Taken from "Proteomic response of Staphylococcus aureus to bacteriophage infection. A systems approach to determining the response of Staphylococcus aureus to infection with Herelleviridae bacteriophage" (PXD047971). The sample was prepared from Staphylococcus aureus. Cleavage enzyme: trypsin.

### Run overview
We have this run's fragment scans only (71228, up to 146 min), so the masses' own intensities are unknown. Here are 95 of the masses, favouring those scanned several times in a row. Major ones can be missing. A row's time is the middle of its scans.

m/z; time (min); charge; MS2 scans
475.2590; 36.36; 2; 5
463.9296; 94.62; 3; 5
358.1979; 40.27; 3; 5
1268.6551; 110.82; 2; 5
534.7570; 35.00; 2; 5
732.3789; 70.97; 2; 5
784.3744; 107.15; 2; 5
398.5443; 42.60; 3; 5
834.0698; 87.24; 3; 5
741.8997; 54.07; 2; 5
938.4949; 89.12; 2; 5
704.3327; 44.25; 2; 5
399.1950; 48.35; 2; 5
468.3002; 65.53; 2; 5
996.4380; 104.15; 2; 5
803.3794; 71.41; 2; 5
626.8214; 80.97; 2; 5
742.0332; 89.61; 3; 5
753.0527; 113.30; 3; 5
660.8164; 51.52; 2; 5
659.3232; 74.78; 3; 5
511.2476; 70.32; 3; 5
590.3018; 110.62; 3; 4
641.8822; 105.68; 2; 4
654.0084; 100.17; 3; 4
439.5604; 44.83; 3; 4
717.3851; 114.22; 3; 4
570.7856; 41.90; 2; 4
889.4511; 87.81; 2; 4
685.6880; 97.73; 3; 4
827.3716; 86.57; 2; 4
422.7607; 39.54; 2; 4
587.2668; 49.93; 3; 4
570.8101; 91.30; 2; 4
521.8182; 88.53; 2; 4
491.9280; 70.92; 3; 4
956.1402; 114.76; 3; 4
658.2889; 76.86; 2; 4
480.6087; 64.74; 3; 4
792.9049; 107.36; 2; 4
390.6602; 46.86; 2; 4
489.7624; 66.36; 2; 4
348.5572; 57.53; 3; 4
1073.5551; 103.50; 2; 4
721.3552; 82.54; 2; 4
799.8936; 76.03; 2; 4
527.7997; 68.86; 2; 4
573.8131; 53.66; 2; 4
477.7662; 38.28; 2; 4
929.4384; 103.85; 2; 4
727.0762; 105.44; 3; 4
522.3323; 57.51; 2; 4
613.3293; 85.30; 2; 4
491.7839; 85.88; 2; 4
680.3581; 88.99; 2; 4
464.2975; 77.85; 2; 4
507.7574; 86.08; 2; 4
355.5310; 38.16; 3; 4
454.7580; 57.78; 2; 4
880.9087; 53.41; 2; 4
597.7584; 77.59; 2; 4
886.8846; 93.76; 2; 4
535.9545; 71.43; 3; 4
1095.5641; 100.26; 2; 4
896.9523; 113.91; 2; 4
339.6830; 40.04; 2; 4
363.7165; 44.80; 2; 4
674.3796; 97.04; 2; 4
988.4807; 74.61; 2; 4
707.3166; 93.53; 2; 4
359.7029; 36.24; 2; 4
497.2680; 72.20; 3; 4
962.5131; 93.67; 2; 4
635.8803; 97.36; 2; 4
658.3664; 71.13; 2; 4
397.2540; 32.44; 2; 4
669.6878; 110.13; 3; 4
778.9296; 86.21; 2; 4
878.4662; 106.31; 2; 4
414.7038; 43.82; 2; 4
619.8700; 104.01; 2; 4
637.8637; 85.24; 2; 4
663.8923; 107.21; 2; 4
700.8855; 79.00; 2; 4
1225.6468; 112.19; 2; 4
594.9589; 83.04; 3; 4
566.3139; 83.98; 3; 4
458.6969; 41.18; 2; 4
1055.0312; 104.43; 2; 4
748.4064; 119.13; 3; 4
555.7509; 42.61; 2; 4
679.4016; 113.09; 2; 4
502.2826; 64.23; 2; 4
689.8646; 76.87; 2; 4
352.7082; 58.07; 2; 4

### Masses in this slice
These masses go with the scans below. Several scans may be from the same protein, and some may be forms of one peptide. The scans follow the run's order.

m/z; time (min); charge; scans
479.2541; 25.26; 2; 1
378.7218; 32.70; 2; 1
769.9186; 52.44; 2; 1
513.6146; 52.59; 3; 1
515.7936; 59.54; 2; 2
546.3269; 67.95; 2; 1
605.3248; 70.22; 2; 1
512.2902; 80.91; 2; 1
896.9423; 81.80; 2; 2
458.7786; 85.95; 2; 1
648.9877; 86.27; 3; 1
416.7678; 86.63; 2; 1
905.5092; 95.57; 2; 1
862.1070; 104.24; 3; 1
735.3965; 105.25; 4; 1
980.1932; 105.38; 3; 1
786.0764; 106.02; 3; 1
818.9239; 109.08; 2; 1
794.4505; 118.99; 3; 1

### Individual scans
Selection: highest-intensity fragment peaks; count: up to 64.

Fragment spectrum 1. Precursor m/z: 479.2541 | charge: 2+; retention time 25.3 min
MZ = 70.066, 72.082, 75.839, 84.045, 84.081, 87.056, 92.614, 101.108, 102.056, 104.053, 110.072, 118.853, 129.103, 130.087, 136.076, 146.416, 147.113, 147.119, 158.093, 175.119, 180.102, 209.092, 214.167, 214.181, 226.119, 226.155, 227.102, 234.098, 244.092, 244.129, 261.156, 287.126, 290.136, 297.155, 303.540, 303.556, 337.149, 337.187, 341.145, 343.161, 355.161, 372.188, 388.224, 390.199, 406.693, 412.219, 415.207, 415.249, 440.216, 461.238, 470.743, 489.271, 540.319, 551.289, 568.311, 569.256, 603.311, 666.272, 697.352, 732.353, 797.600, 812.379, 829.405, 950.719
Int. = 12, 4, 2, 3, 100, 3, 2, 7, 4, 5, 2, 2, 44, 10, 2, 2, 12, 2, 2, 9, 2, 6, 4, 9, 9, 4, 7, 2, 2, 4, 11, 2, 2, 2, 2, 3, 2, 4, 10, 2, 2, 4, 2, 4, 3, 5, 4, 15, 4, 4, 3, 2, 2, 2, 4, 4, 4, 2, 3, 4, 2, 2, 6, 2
Fragment assignments:
147.113  y1 +K
261.156  y2 +N
390.199  y3 +E
489.271  y4 +V
603.311  y5 +N
732.353  y6 +E
829.405  y7 +P
415.207  y7^2
226.155  b2 +KP
568.311  b5 +ENV
697.352  b6 +E
129.103  y1-H2O
130.087  y1-NH3
244.129  y2-NH3
372.188  y3-H2O
812.379  y7-NH3
406.693  y7-NH3^2
337.187  b3-H2O
226.119  b4-H2O^2
101.108  a1
540.319  a5
470.743  parent-NH3^2
341.145  internal PEN
343.161  internal ENV
440.216  internal PENV
569.256  internal PENVE
70.066  immonium P
72.082  immonium V
84.045  immonium E-H2O
84.081  immonium K-NH3
87.056  immonium N
102.056  immonium E
What it could be:
- KPENVENK: 0.99
Source protein: Myosin-cross-reactive antigen (SA950122_02259, A0ABF7PLP5)

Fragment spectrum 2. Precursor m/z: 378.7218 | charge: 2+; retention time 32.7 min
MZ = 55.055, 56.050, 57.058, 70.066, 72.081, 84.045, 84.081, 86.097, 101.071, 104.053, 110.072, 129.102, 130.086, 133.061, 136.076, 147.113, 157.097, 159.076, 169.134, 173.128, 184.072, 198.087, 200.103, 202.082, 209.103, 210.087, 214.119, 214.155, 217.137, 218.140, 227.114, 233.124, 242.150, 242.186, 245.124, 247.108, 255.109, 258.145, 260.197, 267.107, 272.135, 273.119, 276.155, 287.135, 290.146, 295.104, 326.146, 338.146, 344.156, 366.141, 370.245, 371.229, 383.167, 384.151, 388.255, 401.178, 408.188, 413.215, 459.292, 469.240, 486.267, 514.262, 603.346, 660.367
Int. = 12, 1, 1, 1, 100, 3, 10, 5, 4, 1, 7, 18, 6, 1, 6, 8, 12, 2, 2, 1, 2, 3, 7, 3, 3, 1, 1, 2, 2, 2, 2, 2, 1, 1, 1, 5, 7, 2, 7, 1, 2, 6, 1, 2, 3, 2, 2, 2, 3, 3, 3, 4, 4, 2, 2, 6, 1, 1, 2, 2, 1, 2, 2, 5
Fragment assignments:
147.113  y1 +K
388.255  y4 +LAG
272.135  b2 +RD
129.102  y1-H2O
130.086  y1-NH3
258.145  y3-NH3
370.245  y4-H2O
371.229  y4-NH3
255.109  b2-NH3
233.124  b4-NH3^2
70.066  immonium P
84.081  immonium K-NH3
86.097  immonium L/I
What it could be:
- RDPLAGK: 0.90
Source protein: Myosin-cross-reactive antigen (SA950122_02259, A0ABF7PLP5)

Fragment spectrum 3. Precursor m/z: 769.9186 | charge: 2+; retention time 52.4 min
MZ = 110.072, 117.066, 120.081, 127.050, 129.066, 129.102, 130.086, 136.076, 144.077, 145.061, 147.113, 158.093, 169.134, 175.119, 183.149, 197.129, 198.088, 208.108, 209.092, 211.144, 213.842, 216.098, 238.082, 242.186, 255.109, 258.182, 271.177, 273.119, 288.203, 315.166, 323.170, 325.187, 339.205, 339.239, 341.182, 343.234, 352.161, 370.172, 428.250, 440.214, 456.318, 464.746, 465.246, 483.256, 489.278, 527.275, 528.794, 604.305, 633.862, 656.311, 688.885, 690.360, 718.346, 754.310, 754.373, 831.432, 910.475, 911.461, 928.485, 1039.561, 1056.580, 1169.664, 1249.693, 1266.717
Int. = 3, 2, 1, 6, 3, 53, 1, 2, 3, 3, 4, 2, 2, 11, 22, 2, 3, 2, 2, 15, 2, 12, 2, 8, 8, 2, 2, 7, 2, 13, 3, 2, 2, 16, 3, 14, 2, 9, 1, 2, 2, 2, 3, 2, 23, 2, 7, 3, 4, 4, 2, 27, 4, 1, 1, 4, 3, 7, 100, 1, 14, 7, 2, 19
Fragment assignments:
175.119  y1 +R
288.203  y2 +L
489.278  y4 +SN
604.305  y5 +D
718.346  y6 +N
831.432  y7 +L
928.485  y8 +P
464.746  y8^2
1056.580  y9 +K
528.794  y9^2
1169.664  y10 +L
1266.717  y11 +P
633.862  y11^2
145.061  b2 +GS
273.119  b3 +Q
370.172  b4 +P
483.256  b5 +L
158.093  y1-NH3
271.177  y2-NH3
910.475  y8-H2O
911.461  y8-NH3
1039.561  y9-NH3
1249.693  y11-NH3
688.885  y12-H2O^2
127.050  b2-H2O
255.109  b3-H2O
352.161  b4-H2O
465.246  b5-H2O
117.066  a2
183.149  internal PL-CO
198.088  internal SQ-H2O
211.144  internal PL
216.098  internal SQ
242.186  internal LK
315.166  internal SNL
325.187  internal PLN
339.205  internal QPL
339.239  internal PLK
440.214  internal PLND
What it could be:
- GSQPLKPLNDSNLR: 0.99
Source protein: Inositol monophosphatase (suhB_2, A0AAE8TK93)

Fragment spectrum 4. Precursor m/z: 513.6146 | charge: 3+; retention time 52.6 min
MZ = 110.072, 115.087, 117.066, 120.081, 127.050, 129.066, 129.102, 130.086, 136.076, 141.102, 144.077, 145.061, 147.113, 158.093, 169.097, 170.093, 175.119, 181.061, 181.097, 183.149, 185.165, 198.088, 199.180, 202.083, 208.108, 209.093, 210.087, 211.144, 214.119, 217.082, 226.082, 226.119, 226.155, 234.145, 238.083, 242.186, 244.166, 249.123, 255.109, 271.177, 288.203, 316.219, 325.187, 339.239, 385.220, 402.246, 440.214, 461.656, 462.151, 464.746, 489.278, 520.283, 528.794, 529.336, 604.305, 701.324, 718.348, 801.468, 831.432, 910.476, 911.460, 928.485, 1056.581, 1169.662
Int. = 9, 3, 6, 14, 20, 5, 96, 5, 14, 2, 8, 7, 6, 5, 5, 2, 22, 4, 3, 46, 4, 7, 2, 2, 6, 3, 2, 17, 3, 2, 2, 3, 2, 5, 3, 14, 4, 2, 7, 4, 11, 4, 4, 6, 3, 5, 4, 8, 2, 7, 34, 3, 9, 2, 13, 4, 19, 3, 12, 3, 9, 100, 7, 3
Same neutral mass as scan 3, in a different charge state and at about the same time. The peaks in common include that scan's y5, y6, y7, y8, y8^2, y9, y9^2 and y10.
Fragment assignments:
175.119  y1 +R
288.203  y2 +L
402.246  y3 +N
489.278  y4 +S
604.305  y5 +D
718.348  y6 +N
831.432  y7 +L
928.485  y8 +P
464.746  y8^2
1056.581  y9 +K
528.794  y9^2
1169.662  y10 +L
145.061  b2 +GS
158.093  y1-NH3
271.177  y2-NH3
385.220  y3-NH3
701.324  y6-NH3
910.476  y8-H2O
911.460  y8-NH3
520.283  y9-NH3^2
127.050  b2-H2O
255.109  b3-H2O
117.066  a2
183.149  internal PL-CO
202.083  internal SN
211.144  internal PL
226.119  internal QP
226.155  internal KP
242.186  internal LK
325.187  internal PLN
339.239  internal PLK
440.214  internal PLND
What it could be:
- GSQPLKPLNDSNLR: 0.99
Source protein: Inositol monophosphatase (suhB_2, A0AAE8TK93)

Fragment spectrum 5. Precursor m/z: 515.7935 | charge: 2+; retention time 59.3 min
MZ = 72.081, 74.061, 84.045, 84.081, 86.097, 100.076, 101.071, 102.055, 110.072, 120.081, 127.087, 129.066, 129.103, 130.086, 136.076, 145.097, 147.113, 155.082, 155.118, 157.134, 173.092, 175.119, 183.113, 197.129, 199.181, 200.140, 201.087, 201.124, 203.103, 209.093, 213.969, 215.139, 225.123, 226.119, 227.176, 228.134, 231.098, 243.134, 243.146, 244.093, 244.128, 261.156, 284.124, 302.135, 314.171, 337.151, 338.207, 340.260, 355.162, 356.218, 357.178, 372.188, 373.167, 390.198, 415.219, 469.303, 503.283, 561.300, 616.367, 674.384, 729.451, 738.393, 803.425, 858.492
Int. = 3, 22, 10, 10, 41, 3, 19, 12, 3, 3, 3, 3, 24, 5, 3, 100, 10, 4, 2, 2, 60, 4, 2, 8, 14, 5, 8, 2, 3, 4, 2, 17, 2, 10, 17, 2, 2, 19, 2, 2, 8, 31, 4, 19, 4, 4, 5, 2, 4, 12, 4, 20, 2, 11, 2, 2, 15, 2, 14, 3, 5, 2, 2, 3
Fragment assignments:
147.113  y1 +K
261.156  y2 +N
390.198  y3 +E
503.283  y4 +L
616.367  y5 +L
729.451  y6 +I
858.492  y7 +E
173.092  b2 +TA
302.135  b3 +E
415.219  b4 +I
129.103  y1-H2O
130.086  y1-NH3
243.146  y2-H2O
244.128  y2-NH3
372.188  y3-H2O
155.082  b2-H2O
284.124  b3-H2O
74.061  a1
145.097  a2
199.181  internal IL-CO
201.087  internal AE
215.139  internal EI-CO
225.123  internal EI-H2O
227.176  internal IL
243.134  internal EI
244.093  internal EN
314.171  internal AEI
338.207  internal EIL-H2O
340.260  internal ILL
356.218  internal EIL
357.178  internal LEN
469.303  internal EILL
84.045  immonium E-H2O
84.081  immonium K-NH3
86.097  immonium L/I
102.055  immonium E
What it could be:
- TAEILLENK: 0.99
Source protein: Phenylalanine--tRNA ligase beta subunit (pheT, P67040)

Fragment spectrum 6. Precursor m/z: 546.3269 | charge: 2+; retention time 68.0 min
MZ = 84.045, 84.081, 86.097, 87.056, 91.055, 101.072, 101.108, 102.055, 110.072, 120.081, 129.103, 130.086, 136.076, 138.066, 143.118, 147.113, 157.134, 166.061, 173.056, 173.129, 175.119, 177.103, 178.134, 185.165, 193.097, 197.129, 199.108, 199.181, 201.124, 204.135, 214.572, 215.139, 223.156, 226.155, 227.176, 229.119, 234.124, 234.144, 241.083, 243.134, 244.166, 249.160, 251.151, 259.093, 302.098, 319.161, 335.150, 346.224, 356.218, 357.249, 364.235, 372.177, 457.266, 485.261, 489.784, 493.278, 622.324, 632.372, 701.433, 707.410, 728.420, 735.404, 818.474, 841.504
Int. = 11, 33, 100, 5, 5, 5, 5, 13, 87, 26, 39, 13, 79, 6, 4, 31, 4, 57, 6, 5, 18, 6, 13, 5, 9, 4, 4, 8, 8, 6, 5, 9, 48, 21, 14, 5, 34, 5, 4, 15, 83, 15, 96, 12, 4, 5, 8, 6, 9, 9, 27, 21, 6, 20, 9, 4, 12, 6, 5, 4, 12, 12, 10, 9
Fragment assignments:
147.113  y1 +K
244.166  y2 +P
357.249  y3 +L
728.420  y6 +LEE
841.504  y7 +I
489.784  y8^2 +H
251.151  b2 +IH
364.235  b3 +I
735.404  b6 +LEE
129.103  y1-H2O
130.086  y1-NH3
226.155  y2-H2O
346.224  b3-H2O
223.156  a2
707.410  a6
199.181  internal IL-CO
215.139  internal LE-CO
227.176  internal IL
241.083  internal EE-H2O
243.134  internal LE
259.093  internal EE
356.218  internal ILE
372.177  internal LEE
485.261  internal ILEE
493.278  internal HILE
84.045  immonium E-H2O
84.081  immonium K-NH3
86.097  immonium L/I
101.108  immonium K
102.055  immonium E
110.072  immonium H
What it could be:
- IHILEELPK: 0.99
Source protein: Myosin-cross-reactive antigen (SA950122_02259, A0ABF7PLP5)

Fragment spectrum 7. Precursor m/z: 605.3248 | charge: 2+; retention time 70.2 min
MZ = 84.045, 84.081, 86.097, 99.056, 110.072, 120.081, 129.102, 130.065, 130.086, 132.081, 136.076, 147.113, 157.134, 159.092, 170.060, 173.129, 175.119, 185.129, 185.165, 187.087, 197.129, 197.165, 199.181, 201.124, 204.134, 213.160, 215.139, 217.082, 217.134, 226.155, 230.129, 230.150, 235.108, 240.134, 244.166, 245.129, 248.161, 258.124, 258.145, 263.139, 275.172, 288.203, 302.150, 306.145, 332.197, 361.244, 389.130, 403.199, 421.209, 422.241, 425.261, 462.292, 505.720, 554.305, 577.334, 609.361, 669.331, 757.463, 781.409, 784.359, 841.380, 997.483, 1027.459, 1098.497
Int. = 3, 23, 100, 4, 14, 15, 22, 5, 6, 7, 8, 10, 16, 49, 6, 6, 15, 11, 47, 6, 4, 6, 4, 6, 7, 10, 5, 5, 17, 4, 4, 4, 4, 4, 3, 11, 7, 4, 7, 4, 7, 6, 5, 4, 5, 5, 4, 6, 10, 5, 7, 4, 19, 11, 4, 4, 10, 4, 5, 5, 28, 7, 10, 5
Fragment assignments:
147.113  y1 +K
248.161  y2 +T
361.244  y3 +L
462.292  y4 +T
609.361  y5 +F
781.409  y7 +GD
997.483  y9 +TD
213.160  b2 +LV
129.102  y1-H2O
130.086  y1-NH3
230.150  y2-H2O
185.165  a2
389.130  internal TDGD
84.081  immonium K-NH3
86.097  immonium L/I
120.081  immonium F
What it could be:
- LVTDGDFTLTK: 0.99
Source protein: Myosin-cross-reactive antigen (SA950122_02259, A0ABF7PLP5)

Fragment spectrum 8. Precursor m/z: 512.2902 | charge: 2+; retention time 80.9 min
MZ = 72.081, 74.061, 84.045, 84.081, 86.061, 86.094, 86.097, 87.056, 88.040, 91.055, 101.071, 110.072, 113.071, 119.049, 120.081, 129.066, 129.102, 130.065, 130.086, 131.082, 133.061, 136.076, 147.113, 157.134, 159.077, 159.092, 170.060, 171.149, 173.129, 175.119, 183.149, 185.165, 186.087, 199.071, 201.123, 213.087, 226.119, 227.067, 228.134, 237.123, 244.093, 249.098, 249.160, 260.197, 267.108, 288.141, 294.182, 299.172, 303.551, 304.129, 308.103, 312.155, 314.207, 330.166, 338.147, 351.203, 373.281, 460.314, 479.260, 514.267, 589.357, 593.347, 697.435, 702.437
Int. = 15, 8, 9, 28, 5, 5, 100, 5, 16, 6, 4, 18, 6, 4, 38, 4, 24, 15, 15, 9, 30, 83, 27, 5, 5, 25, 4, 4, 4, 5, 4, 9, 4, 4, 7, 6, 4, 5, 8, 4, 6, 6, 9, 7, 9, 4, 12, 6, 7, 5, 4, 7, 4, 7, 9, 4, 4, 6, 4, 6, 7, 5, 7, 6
Fragment assignments:
147.113  y1 +K
260.197  y2 +L
373.281  y3 +L
460.314  y4 +S
589.357  y5 +E
702.437  y6 +I
159.077  b2 +GT
129.102  y1-H2O
130.086  y1-NH3
304.129  b3-H2O
131.082  a2
312.155  internal IES-H2O
314.207  internal SLL
330.166  internal IES
74.061  immonium T
84.045  immonium E-H2O
84.081  immonium K-NH3
86.097  immonium L/I
136.076  immonium Y
What it could be:
- GTYIESLLK: 0.98
Source protein: Myosin-cross-reactive antigen (SA950122_02259, A0ABF7PLP5)

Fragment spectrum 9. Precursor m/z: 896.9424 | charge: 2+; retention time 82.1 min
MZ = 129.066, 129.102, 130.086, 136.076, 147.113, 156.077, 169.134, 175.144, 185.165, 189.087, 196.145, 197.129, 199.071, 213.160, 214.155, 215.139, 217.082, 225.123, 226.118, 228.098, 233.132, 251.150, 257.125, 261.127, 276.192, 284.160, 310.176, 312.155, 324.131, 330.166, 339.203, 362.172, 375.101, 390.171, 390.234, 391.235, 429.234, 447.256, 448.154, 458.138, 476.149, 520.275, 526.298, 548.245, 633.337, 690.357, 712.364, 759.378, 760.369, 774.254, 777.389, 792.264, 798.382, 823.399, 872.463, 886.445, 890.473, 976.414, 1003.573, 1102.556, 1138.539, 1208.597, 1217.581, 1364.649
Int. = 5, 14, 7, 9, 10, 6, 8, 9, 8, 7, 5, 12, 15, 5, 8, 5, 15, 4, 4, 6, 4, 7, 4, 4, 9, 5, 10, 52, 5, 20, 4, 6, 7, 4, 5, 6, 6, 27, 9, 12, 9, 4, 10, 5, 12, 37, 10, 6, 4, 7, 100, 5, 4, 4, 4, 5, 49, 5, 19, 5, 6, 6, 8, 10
Fragment assignments:
147.113  y1 +K
526.298  y4 +HLE
712.364  y6 +GE
1102.556  y9 +VYQ
1217.581  y10 +D
1364.649  y11 +F
217.082  b2 +DT
330.166  b3 +L
429.234  b4 +V
1138.539  b10
129.102  y1-H2O
130.086  y1-NH3
823.399  y7-NH3
199.071  b2-H2O
312.155  b3-H2O
189.087  a2
324.131  internal GEH
362.172  internal VFD
136.076  immonium Y
What it could be:
- DTLVFDVYQGEHLEK: 0.99
Source protein: Phenylalanine--tRNA ligase beta subunit (pheT, P67040)

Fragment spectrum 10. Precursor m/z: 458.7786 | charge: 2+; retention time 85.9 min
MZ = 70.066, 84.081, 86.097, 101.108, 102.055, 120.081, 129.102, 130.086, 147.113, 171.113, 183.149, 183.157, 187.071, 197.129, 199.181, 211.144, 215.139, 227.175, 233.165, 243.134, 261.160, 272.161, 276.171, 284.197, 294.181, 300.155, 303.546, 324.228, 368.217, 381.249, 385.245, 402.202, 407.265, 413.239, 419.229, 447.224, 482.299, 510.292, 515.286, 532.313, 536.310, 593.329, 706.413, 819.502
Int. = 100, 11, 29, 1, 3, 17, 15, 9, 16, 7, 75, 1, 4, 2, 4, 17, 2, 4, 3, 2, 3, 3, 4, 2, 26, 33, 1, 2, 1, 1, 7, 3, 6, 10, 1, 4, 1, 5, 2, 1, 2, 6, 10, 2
Fragment assignments:
147.113  y1 +K
294.181  y2 +F
407.265  y3 +I
536.310  y4 +E
593.329  y5 +G
706.413  y6 +L
819.502  y7 +I
211.144  b2 +PI
324.228  b3 +L
381.249  b4 +G
510.292  b5 +E
129.102  y1-H2O
130.086  y1-NH3
276.171  y2-H2O
183.149  a2
482.299  a5
171.113  internal LG
187.071  internal GE
199.181  internal IL-CO
215.139  internal EI-CO
227.175  internal IL
233.165  internal IF-CO
243.134  internal EI
261.160  internal IF
284.197  internal ILG
300.155  internal LGE
413.239  internal ILGE
447.224  internal GEIF
70.066  immonium P
84.081  immonium K-NH3
86.097  immonium L/I
101.108  immonium K
102.055  immonium E
120.081  immonium F
What it could be:
- PILGEIFK: 0.99
Source protein: Inositol monophosphatase (suhB_2, A0AAE8TK93)

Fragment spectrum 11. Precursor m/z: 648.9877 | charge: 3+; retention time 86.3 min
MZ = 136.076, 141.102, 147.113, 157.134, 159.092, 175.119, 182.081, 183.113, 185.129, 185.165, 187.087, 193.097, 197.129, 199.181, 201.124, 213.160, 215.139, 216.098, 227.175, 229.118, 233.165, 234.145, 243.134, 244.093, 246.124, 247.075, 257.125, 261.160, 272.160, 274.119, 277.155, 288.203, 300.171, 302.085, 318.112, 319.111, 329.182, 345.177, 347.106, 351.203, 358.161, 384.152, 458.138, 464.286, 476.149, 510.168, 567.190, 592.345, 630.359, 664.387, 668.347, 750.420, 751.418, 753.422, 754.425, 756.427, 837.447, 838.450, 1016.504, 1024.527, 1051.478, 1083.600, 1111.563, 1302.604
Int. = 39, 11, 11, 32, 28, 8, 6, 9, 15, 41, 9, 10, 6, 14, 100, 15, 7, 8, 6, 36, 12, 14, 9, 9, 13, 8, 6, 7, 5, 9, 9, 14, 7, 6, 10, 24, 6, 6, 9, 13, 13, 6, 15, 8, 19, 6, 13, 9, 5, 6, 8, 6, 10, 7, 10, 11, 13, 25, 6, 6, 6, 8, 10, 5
Fragment assignments:
175.119  y1 +R
288.203  y2 +L
668.347  y5 +HQD
1302.604  y10
213.160  b2 +VL
185.165  a2
136.076  immonium Y
What it could be:
- VLMDAIYELNDHQDLR: 0.90
Source protein: Myosin-cross-reactive antigen (SA950122_02259, A0ABF7PLP5)

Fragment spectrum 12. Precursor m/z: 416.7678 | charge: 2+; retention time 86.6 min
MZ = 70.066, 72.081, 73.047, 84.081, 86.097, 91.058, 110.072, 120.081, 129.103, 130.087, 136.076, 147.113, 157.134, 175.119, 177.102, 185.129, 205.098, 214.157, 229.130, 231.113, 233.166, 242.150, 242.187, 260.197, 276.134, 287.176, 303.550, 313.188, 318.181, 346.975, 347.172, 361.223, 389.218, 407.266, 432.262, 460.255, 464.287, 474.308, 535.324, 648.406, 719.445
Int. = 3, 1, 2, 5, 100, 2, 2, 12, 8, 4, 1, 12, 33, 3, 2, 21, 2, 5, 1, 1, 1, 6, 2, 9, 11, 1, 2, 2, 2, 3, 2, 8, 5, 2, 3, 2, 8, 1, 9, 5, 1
Fragment assignments:
147.113  y1 +K
260.197  y2 +L
407.266  y3 +F
464.287  y4 +G
535.324  y5 +A
648.406  y6 +L
719.445  y7 +A
185.129  b2 +LA
129.103  y1-H2O
130.087  y1-NH3
242.187  y2-H2O
157.134  a2
177.102  internal GF-CO
205.098  internal GF
242.150  internal LAG
276.134  internal AGF
313.188  internal ALAG
318.181  internal GFL
389.218  internal LAGF
84.081  immonium K-NH3
86.097  immonium L/I
120.081  immonium F
What it could be:
- LALAGFLK: 0.99
Source protein: Myosin-cross-reactive antigen (SA950122_02259, A0ABF7PLP5)

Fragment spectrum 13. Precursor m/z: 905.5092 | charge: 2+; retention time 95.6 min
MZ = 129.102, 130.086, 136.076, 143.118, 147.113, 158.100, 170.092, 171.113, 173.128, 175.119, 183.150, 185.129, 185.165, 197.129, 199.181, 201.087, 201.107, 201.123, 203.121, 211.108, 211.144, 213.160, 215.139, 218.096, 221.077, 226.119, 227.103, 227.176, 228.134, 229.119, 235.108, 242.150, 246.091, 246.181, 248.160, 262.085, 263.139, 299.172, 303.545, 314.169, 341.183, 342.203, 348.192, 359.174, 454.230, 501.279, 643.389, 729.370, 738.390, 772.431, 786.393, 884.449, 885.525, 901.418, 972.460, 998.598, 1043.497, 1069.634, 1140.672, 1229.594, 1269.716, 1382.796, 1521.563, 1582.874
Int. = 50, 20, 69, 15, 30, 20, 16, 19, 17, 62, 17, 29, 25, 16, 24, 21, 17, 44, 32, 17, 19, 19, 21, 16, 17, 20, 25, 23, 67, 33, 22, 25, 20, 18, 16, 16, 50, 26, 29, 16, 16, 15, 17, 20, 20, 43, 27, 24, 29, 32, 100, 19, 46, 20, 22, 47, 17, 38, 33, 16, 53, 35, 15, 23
Fragment assignments:
175.119  y1 +R
643.389  y6
772.431  y7 +E
998.598  y9 +LI
1069.634  y10 +A
1140.672  y11 +A
1269.716  y12 +E
1382.796  y13 +I
1582.874  y15 +AE
228.134  b2 +VQ
299.172  b3 +A
211.108  b2-NH3
314.169  internal AEI
What it could be:
- VQAEIEAALIEQGAVIR: 0.99
Source protein: Phenylalanine--tRNA ligase beta subunit (pheT, P67040)

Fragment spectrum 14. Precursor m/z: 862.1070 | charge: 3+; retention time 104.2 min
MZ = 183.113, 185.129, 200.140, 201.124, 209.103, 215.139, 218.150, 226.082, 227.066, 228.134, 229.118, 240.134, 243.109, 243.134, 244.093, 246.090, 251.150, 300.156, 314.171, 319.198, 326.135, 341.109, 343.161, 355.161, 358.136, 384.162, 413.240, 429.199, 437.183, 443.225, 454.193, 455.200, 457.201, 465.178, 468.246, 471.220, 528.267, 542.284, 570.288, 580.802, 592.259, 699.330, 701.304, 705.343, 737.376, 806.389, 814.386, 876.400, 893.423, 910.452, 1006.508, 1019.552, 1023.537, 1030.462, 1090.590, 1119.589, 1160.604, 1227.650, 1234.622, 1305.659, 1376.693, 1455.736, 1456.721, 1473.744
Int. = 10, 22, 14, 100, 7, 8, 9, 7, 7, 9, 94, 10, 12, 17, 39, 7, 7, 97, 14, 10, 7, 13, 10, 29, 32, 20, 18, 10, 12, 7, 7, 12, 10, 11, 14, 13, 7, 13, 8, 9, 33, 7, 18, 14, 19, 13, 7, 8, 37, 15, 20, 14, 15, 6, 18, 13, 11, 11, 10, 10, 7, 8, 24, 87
Fragment assignments:
384.162  y4
455.200  y5 +A
592.259  y6 +H
705.343  y7 +I
806.389  y8 +T
893.423  y9 +S
1006.508  y10 +L
1119.589  y11 +L
1234.622  y12 +D
1305.659  y13 +A
1376.693  y14 +A
1473.744  y15 +P
737.376  y15^2
229.118  b2 +DI
300.156  b3 +A
413.240  b4 +L
542.284  b5 +E
876.400  y9-NH3
1455.736  y15-H2O
1456.721  y15-NH3
1160.604  b22-H2O^2
201.124  a2
185.129  internal IA
200.140  internal NI-CO
209.103  internal HA
215.139  internal TI
228.134  internal NI
240.134  internal PAA
243.109  internal QN
243.134  internal LE
244.093  internal DQ
251.150  internal IH
314.171  internal ALE
343.161  internal VDQ
355.161  internal PAAD
358.136  internal DQN
457.201  internal VDQN
468.246  internal PAADL
471.220  internal DQNI
What it could be:
- DIALEVDQNIPAADLLSTIHAHGGN: 0.99
Source protein: Phenylalanine--tRNA ligase beta subunit (pheT, P67040)

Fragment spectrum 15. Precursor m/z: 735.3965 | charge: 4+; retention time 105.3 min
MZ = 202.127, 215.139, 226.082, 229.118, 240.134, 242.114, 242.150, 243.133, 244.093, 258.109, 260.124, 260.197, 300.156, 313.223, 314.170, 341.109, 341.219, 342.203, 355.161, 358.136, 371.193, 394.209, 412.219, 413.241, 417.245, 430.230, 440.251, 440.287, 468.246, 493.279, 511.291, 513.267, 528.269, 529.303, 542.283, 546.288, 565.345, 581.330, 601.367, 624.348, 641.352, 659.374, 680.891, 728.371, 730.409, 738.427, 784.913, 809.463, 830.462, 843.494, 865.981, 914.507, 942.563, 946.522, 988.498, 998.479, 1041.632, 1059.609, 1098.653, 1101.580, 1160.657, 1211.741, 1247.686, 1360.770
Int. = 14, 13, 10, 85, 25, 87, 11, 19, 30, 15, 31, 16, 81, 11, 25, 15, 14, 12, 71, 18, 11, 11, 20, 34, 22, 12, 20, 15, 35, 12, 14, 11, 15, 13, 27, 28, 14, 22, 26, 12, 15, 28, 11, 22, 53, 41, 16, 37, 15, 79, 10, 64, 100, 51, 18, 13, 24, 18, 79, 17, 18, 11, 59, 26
Against scan 14, this peptide measures about 354.26 Da heavier. The peaks in common include that scan's b2, b3, b4 and b5. Shifted by that mass: that scan's y4 to 738.427 (y7 here), y5 to 809.463 (y8 here), y6 to 946.522 (y9 here), y7 to 1059.609 (y10 here), y8 to 1160.657 (y11 here).
Fragment assignments:
260.197  y2 +LK
601.367  y6
738.427  y7 +H
809.463  y8 +A
946.522  y9 +H
1059.609  y10 +I
1160.657  y11 +T
1247.686  y12 +S
624.348  y12^2
1360.770  y13 +L
680.891  y13^2
830.462  y16^2 +ADL
865.981  y17^2 +A
914.507  y18^2 +P
229.118  b2 +DI
300.156  b3 +A
413.241  b4 +L
542.283  b5 +E
641.352  b6 +V
998.479  b9 +DQN
240.134  internal PAA
258.109  internal AAD
314.170  internal ALE
341.219  internal NIL
342.203  internal LEV
355.161  internal PAAD
358.136  internal DQN
371.193  internal AADL
468.246  internal PAADL
581.330  internal PAADLL
What it could be:
- DIALEVDQNIPAADLLSTIHAHGGNILK: 0.99
Source protein: Phenylalanine--tRNA ligase beta subunit (pheT, P67040)

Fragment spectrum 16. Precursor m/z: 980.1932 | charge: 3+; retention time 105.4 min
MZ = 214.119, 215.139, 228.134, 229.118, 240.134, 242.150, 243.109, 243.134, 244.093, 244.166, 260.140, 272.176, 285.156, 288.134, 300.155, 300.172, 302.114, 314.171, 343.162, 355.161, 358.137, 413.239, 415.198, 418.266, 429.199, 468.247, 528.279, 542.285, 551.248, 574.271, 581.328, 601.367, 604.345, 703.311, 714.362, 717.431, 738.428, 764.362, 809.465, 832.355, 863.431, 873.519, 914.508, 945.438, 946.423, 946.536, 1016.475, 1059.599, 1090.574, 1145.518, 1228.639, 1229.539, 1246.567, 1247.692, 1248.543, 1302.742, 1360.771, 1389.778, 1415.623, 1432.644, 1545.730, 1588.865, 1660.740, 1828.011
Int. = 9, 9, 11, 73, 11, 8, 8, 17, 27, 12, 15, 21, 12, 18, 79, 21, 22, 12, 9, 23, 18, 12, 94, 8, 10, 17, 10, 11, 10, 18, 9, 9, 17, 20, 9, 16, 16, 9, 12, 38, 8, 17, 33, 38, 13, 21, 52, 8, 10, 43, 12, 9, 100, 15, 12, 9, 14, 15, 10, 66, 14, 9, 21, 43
Same neutral mass as scan 15, at another charge and at about the same time. Recurring here: scan 15's b5, y6, y7, y8, y10, y12, y13 and y18^2.
Fragment assignments:
244.166  y4^2
601.367  y6 +GG
738.428  y7 +H
809.465  y8 +A
1059.599  y10 +IH
1247.692  y12 +ST
1360.771  y13 +L
1828.011  y18
914.508  y18^2
229.118  b2 +DI
300.155  b3 +A
413.239  b4 +L
542.285  b5 +E
240.134  internal PAA
285.156  internal GNI
314.171  internal ALE
343.162  internal VDQ
355.161  internal PAAD
358.137  internal DQN
468.247  internal PAADL
581.328  internal PAADLL
What it could be:
- DIALEVDQNIPAADLLSTIHAHGGNILK: 0.99
Source protein: Phenylalanine--tRNA ligase beta subunit (pheT, P67040)

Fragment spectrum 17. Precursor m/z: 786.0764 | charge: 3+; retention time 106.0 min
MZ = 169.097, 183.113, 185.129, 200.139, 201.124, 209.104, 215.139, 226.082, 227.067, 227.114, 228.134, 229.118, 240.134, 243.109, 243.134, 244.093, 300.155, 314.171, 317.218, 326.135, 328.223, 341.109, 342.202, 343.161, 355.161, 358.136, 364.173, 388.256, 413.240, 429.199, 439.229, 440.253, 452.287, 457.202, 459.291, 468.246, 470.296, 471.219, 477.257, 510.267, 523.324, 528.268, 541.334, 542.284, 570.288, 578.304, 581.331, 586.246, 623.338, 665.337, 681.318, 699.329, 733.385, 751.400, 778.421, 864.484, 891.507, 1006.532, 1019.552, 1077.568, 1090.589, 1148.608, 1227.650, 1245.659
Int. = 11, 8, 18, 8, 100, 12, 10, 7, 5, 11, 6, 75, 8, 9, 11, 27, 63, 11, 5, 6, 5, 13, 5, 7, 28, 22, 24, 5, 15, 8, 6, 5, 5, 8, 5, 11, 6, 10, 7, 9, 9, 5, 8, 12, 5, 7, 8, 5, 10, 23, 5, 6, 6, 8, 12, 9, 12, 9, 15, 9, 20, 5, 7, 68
Relative to scan 14, this peptide measures about 228.09 Da lighter. The peaks in common include that scan's b2, b3, b4 and b5. Shifted by that mass: that scan's y5 to 227.114 (y2 here), y6 to 364.173 (y3 here), y7 to 477.257 (y4 here), y8 to 578.304 (y5 here), y9 to 665.337 (y6 here).
Fragment assignments:
227.114  y2 +AH
364.173  y3 +H
477.257  y4 +I
578.304  y5 +T
665.337  y6 +S
778.421  y7 +L
891.507  y8 +L
1006.532  y9 +D
1077.568  y10 +A
1148.608  y11 +A
1245.659  y12 +P
623.338  y12^2
229.118  b2 +DI
300.155  b3 +A
413.240  b4 +L
542.284  b5 +E
209.104  y2-H2O
1227.650  y12-H2O
201.124  a2
169.097  internal PA
185.129  internal IA
200.139  internal NI-CO
215.139  internal TI
228.134  internal NI
240.134  internal PAA
243.109  internal QN
243.134  internal LE
244.093  internal DQ
314.171  internal ALE
342.202  internal LEV
343.161  internal VDQ
355.161  internal PAAD
358.136  internal DQN
439.229  internal STIH
457.202  internal VDQN
468.246  internal PAADL
471.219  internal DQNI
581.331  internal PAADLL
What it could be:
- DIALEVDQNIPAADLLSTIHAH: 0.99
Source protein: Phenylalanine--tRNA ligase beta subunit (pheT, P67040)

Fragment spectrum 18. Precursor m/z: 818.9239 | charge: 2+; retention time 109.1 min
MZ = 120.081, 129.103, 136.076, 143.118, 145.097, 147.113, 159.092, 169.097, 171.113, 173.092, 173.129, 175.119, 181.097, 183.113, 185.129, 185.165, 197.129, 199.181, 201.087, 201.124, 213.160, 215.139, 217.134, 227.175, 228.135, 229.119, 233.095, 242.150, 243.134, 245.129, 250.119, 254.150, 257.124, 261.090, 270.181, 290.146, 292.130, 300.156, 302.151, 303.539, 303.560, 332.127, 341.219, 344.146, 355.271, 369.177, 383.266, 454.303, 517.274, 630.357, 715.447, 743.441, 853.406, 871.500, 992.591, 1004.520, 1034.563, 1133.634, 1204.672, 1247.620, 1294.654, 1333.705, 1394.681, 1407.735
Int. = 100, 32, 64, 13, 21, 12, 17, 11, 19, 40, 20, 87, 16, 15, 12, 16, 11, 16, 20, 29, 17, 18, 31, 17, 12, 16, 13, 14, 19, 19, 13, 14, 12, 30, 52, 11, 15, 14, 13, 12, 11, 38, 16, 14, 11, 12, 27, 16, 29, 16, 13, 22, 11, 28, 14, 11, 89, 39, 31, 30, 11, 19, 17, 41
Fragment assignments:
175.119  y1 +R
290.146  y2 +D
517.274  y4 +NI
630.357  y5 +L
743.441  y6 +L
871.500  y7 +Q
1034.563  y8 +Y
1133.634  y9 +V
1204.672  y10 +A
1333.705  y11 +E
173.092  b2 +TA
145.097  a2
300.156  internal EAV
332.127  internal AME
341.219  internal LLN
454.303  internal LLNI
136.076  immonium Y
What it could be:
- TAMEAVYQLLNIDR: 0.99
Source protein: Myosin-cross-reactive antigen (SA950122_02259, A0ABF7PLP5)

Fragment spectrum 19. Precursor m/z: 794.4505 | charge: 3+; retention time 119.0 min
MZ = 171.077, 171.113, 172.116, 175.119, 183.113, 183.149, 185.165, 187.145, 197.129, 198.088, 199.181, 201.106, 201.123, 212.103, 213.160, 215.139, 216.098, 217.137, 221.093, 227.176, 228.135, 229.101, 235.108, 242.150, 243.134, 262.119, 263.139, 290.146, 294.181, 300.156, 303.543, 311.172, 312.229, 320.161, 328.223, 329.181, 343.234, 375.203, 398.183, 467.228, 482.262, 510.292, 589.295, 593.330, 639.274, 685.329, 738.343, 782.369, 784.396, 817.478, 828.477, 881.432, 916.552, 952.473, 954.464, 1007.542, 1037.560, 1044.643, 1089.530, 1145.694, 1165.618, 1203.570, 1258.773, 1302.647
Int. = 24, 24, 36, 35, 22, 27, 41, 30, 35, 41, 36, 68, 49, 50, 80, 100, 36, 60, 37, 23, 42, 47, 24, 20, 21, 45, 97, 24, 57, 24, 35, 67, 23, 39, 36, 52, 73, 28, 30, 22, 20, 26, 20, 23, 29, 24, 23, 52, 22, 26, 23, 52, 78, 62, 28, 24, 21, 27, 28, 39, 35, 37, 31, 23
Fragment assignments:
294.181  y2 +FK
593.330  y5 +GEI
916.552  y8 +PIL
1044.643  y9 +K
1145.694  y10 +T
1258.773  y11 +L
828.477  y14^2 +PNW
216.098  b2 +QS
329.181  b3 +I
198.088  b2-H2O
311.172  b3-H2O
482.262  b5-NH3
300.156  internal LGE
343.234  internal LTK
398.183  internal PNW
510.292  internal PILGE
What it could be:
- QSIIGINPNWLTKPILGEIFK: 0.90
Source protein: Inositol monophosphatase (suhB_2, A0AAE8TK93)

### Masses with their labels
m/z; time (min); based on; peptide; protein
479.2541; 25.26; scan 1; KPENVENK; Myosin-cross-reactive antigen (A0ABF7PLP5)
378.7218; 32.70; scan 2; RDPLAGK; Myosin-cross-reactive antigen (A0ABF7PLP5)
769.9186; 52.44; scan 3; GSQPLKPLNDSNLR; Inositol monophosphatase (A0AAE8TK93)
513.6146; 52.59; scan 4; GSQPLKPLNDSNLR; Inositol monophosphatase (A0AAE8TK93)
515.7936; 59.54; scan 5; TAEILLENK; pheT
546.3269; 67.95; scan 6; IHILEELPK; Myosin-cross-reactive antigen (A0ABF7PLP5)
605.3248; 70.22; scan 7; LVTDGDFTLTK; Myosin-cross-reactive antigen (A0ABF7PLP5)
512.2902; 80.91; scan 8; GTYIESLLK; Myosin-cross-reactive antigen (A0ABF7PLP5)
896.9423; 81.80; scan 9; DTLVFDVYQGEHLEK; pheT
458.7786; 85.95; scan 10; PILGEIFK; Inositol monophosphatase (A0AAE8TK93)
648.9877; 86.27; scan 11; VLMDAIYELNDHQDLR; Myosin-cross-reactive antigen (A0ABF7PLP5)
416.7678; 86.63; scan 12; LALAGFLK; Myosin-cross-reactive antigen (A0ABF7PLP5)
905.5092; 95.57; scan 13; VQAEIEAALIEQGAVIR; pheT
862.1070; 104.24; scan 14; DIALEVDQNIPAADLLSTIHAHGGN; pheT
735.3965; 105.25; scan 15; DIALEVDQNIPAADLLSTIHAHGGNILK; pheT
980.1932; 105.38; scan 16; DIALEVDQNIPAADLLSTIHAHGGNILK; pheT
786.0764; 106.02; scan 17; DIALEVDQNIPAADLLSTIHAH; pheT
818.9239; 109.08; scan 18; TAMEAVYQLLNIDR; Myosin-cross-reactive antigen (A0ABF7PLP5)
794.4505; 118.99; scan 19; QSIIGINPNWLTKPILGEIFK; Inositol monophosphatase (A0AAE8TK93)

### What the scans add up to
- Scans 1, 2, 6, 7, 8, 11, 12 and 18: 8 peptides of Myosin-cross-reactive antigen (SA950122_02259, A0ABF7PLP5). These scans cover residues 18-25, 54-62, 136-146, 369-375, 516-529, 543-558, 569-576 and 580-588 of its 593 residues.
- Scans 3, 4, 10 and 19: 3 peptides of Inositol monophosphatase (suhB_2, A0AAE8TK93). These scans cover residues 135-169 of its 275 residues.
- Scans 5, 9, 13, 14, 15, 16 and 17: 6 peptides of Phenylalanine--tRNA ligase beta subunit (pheT, P67040). These scans cover residues 655-663, 716-758 and 784-800 of its 800 residues.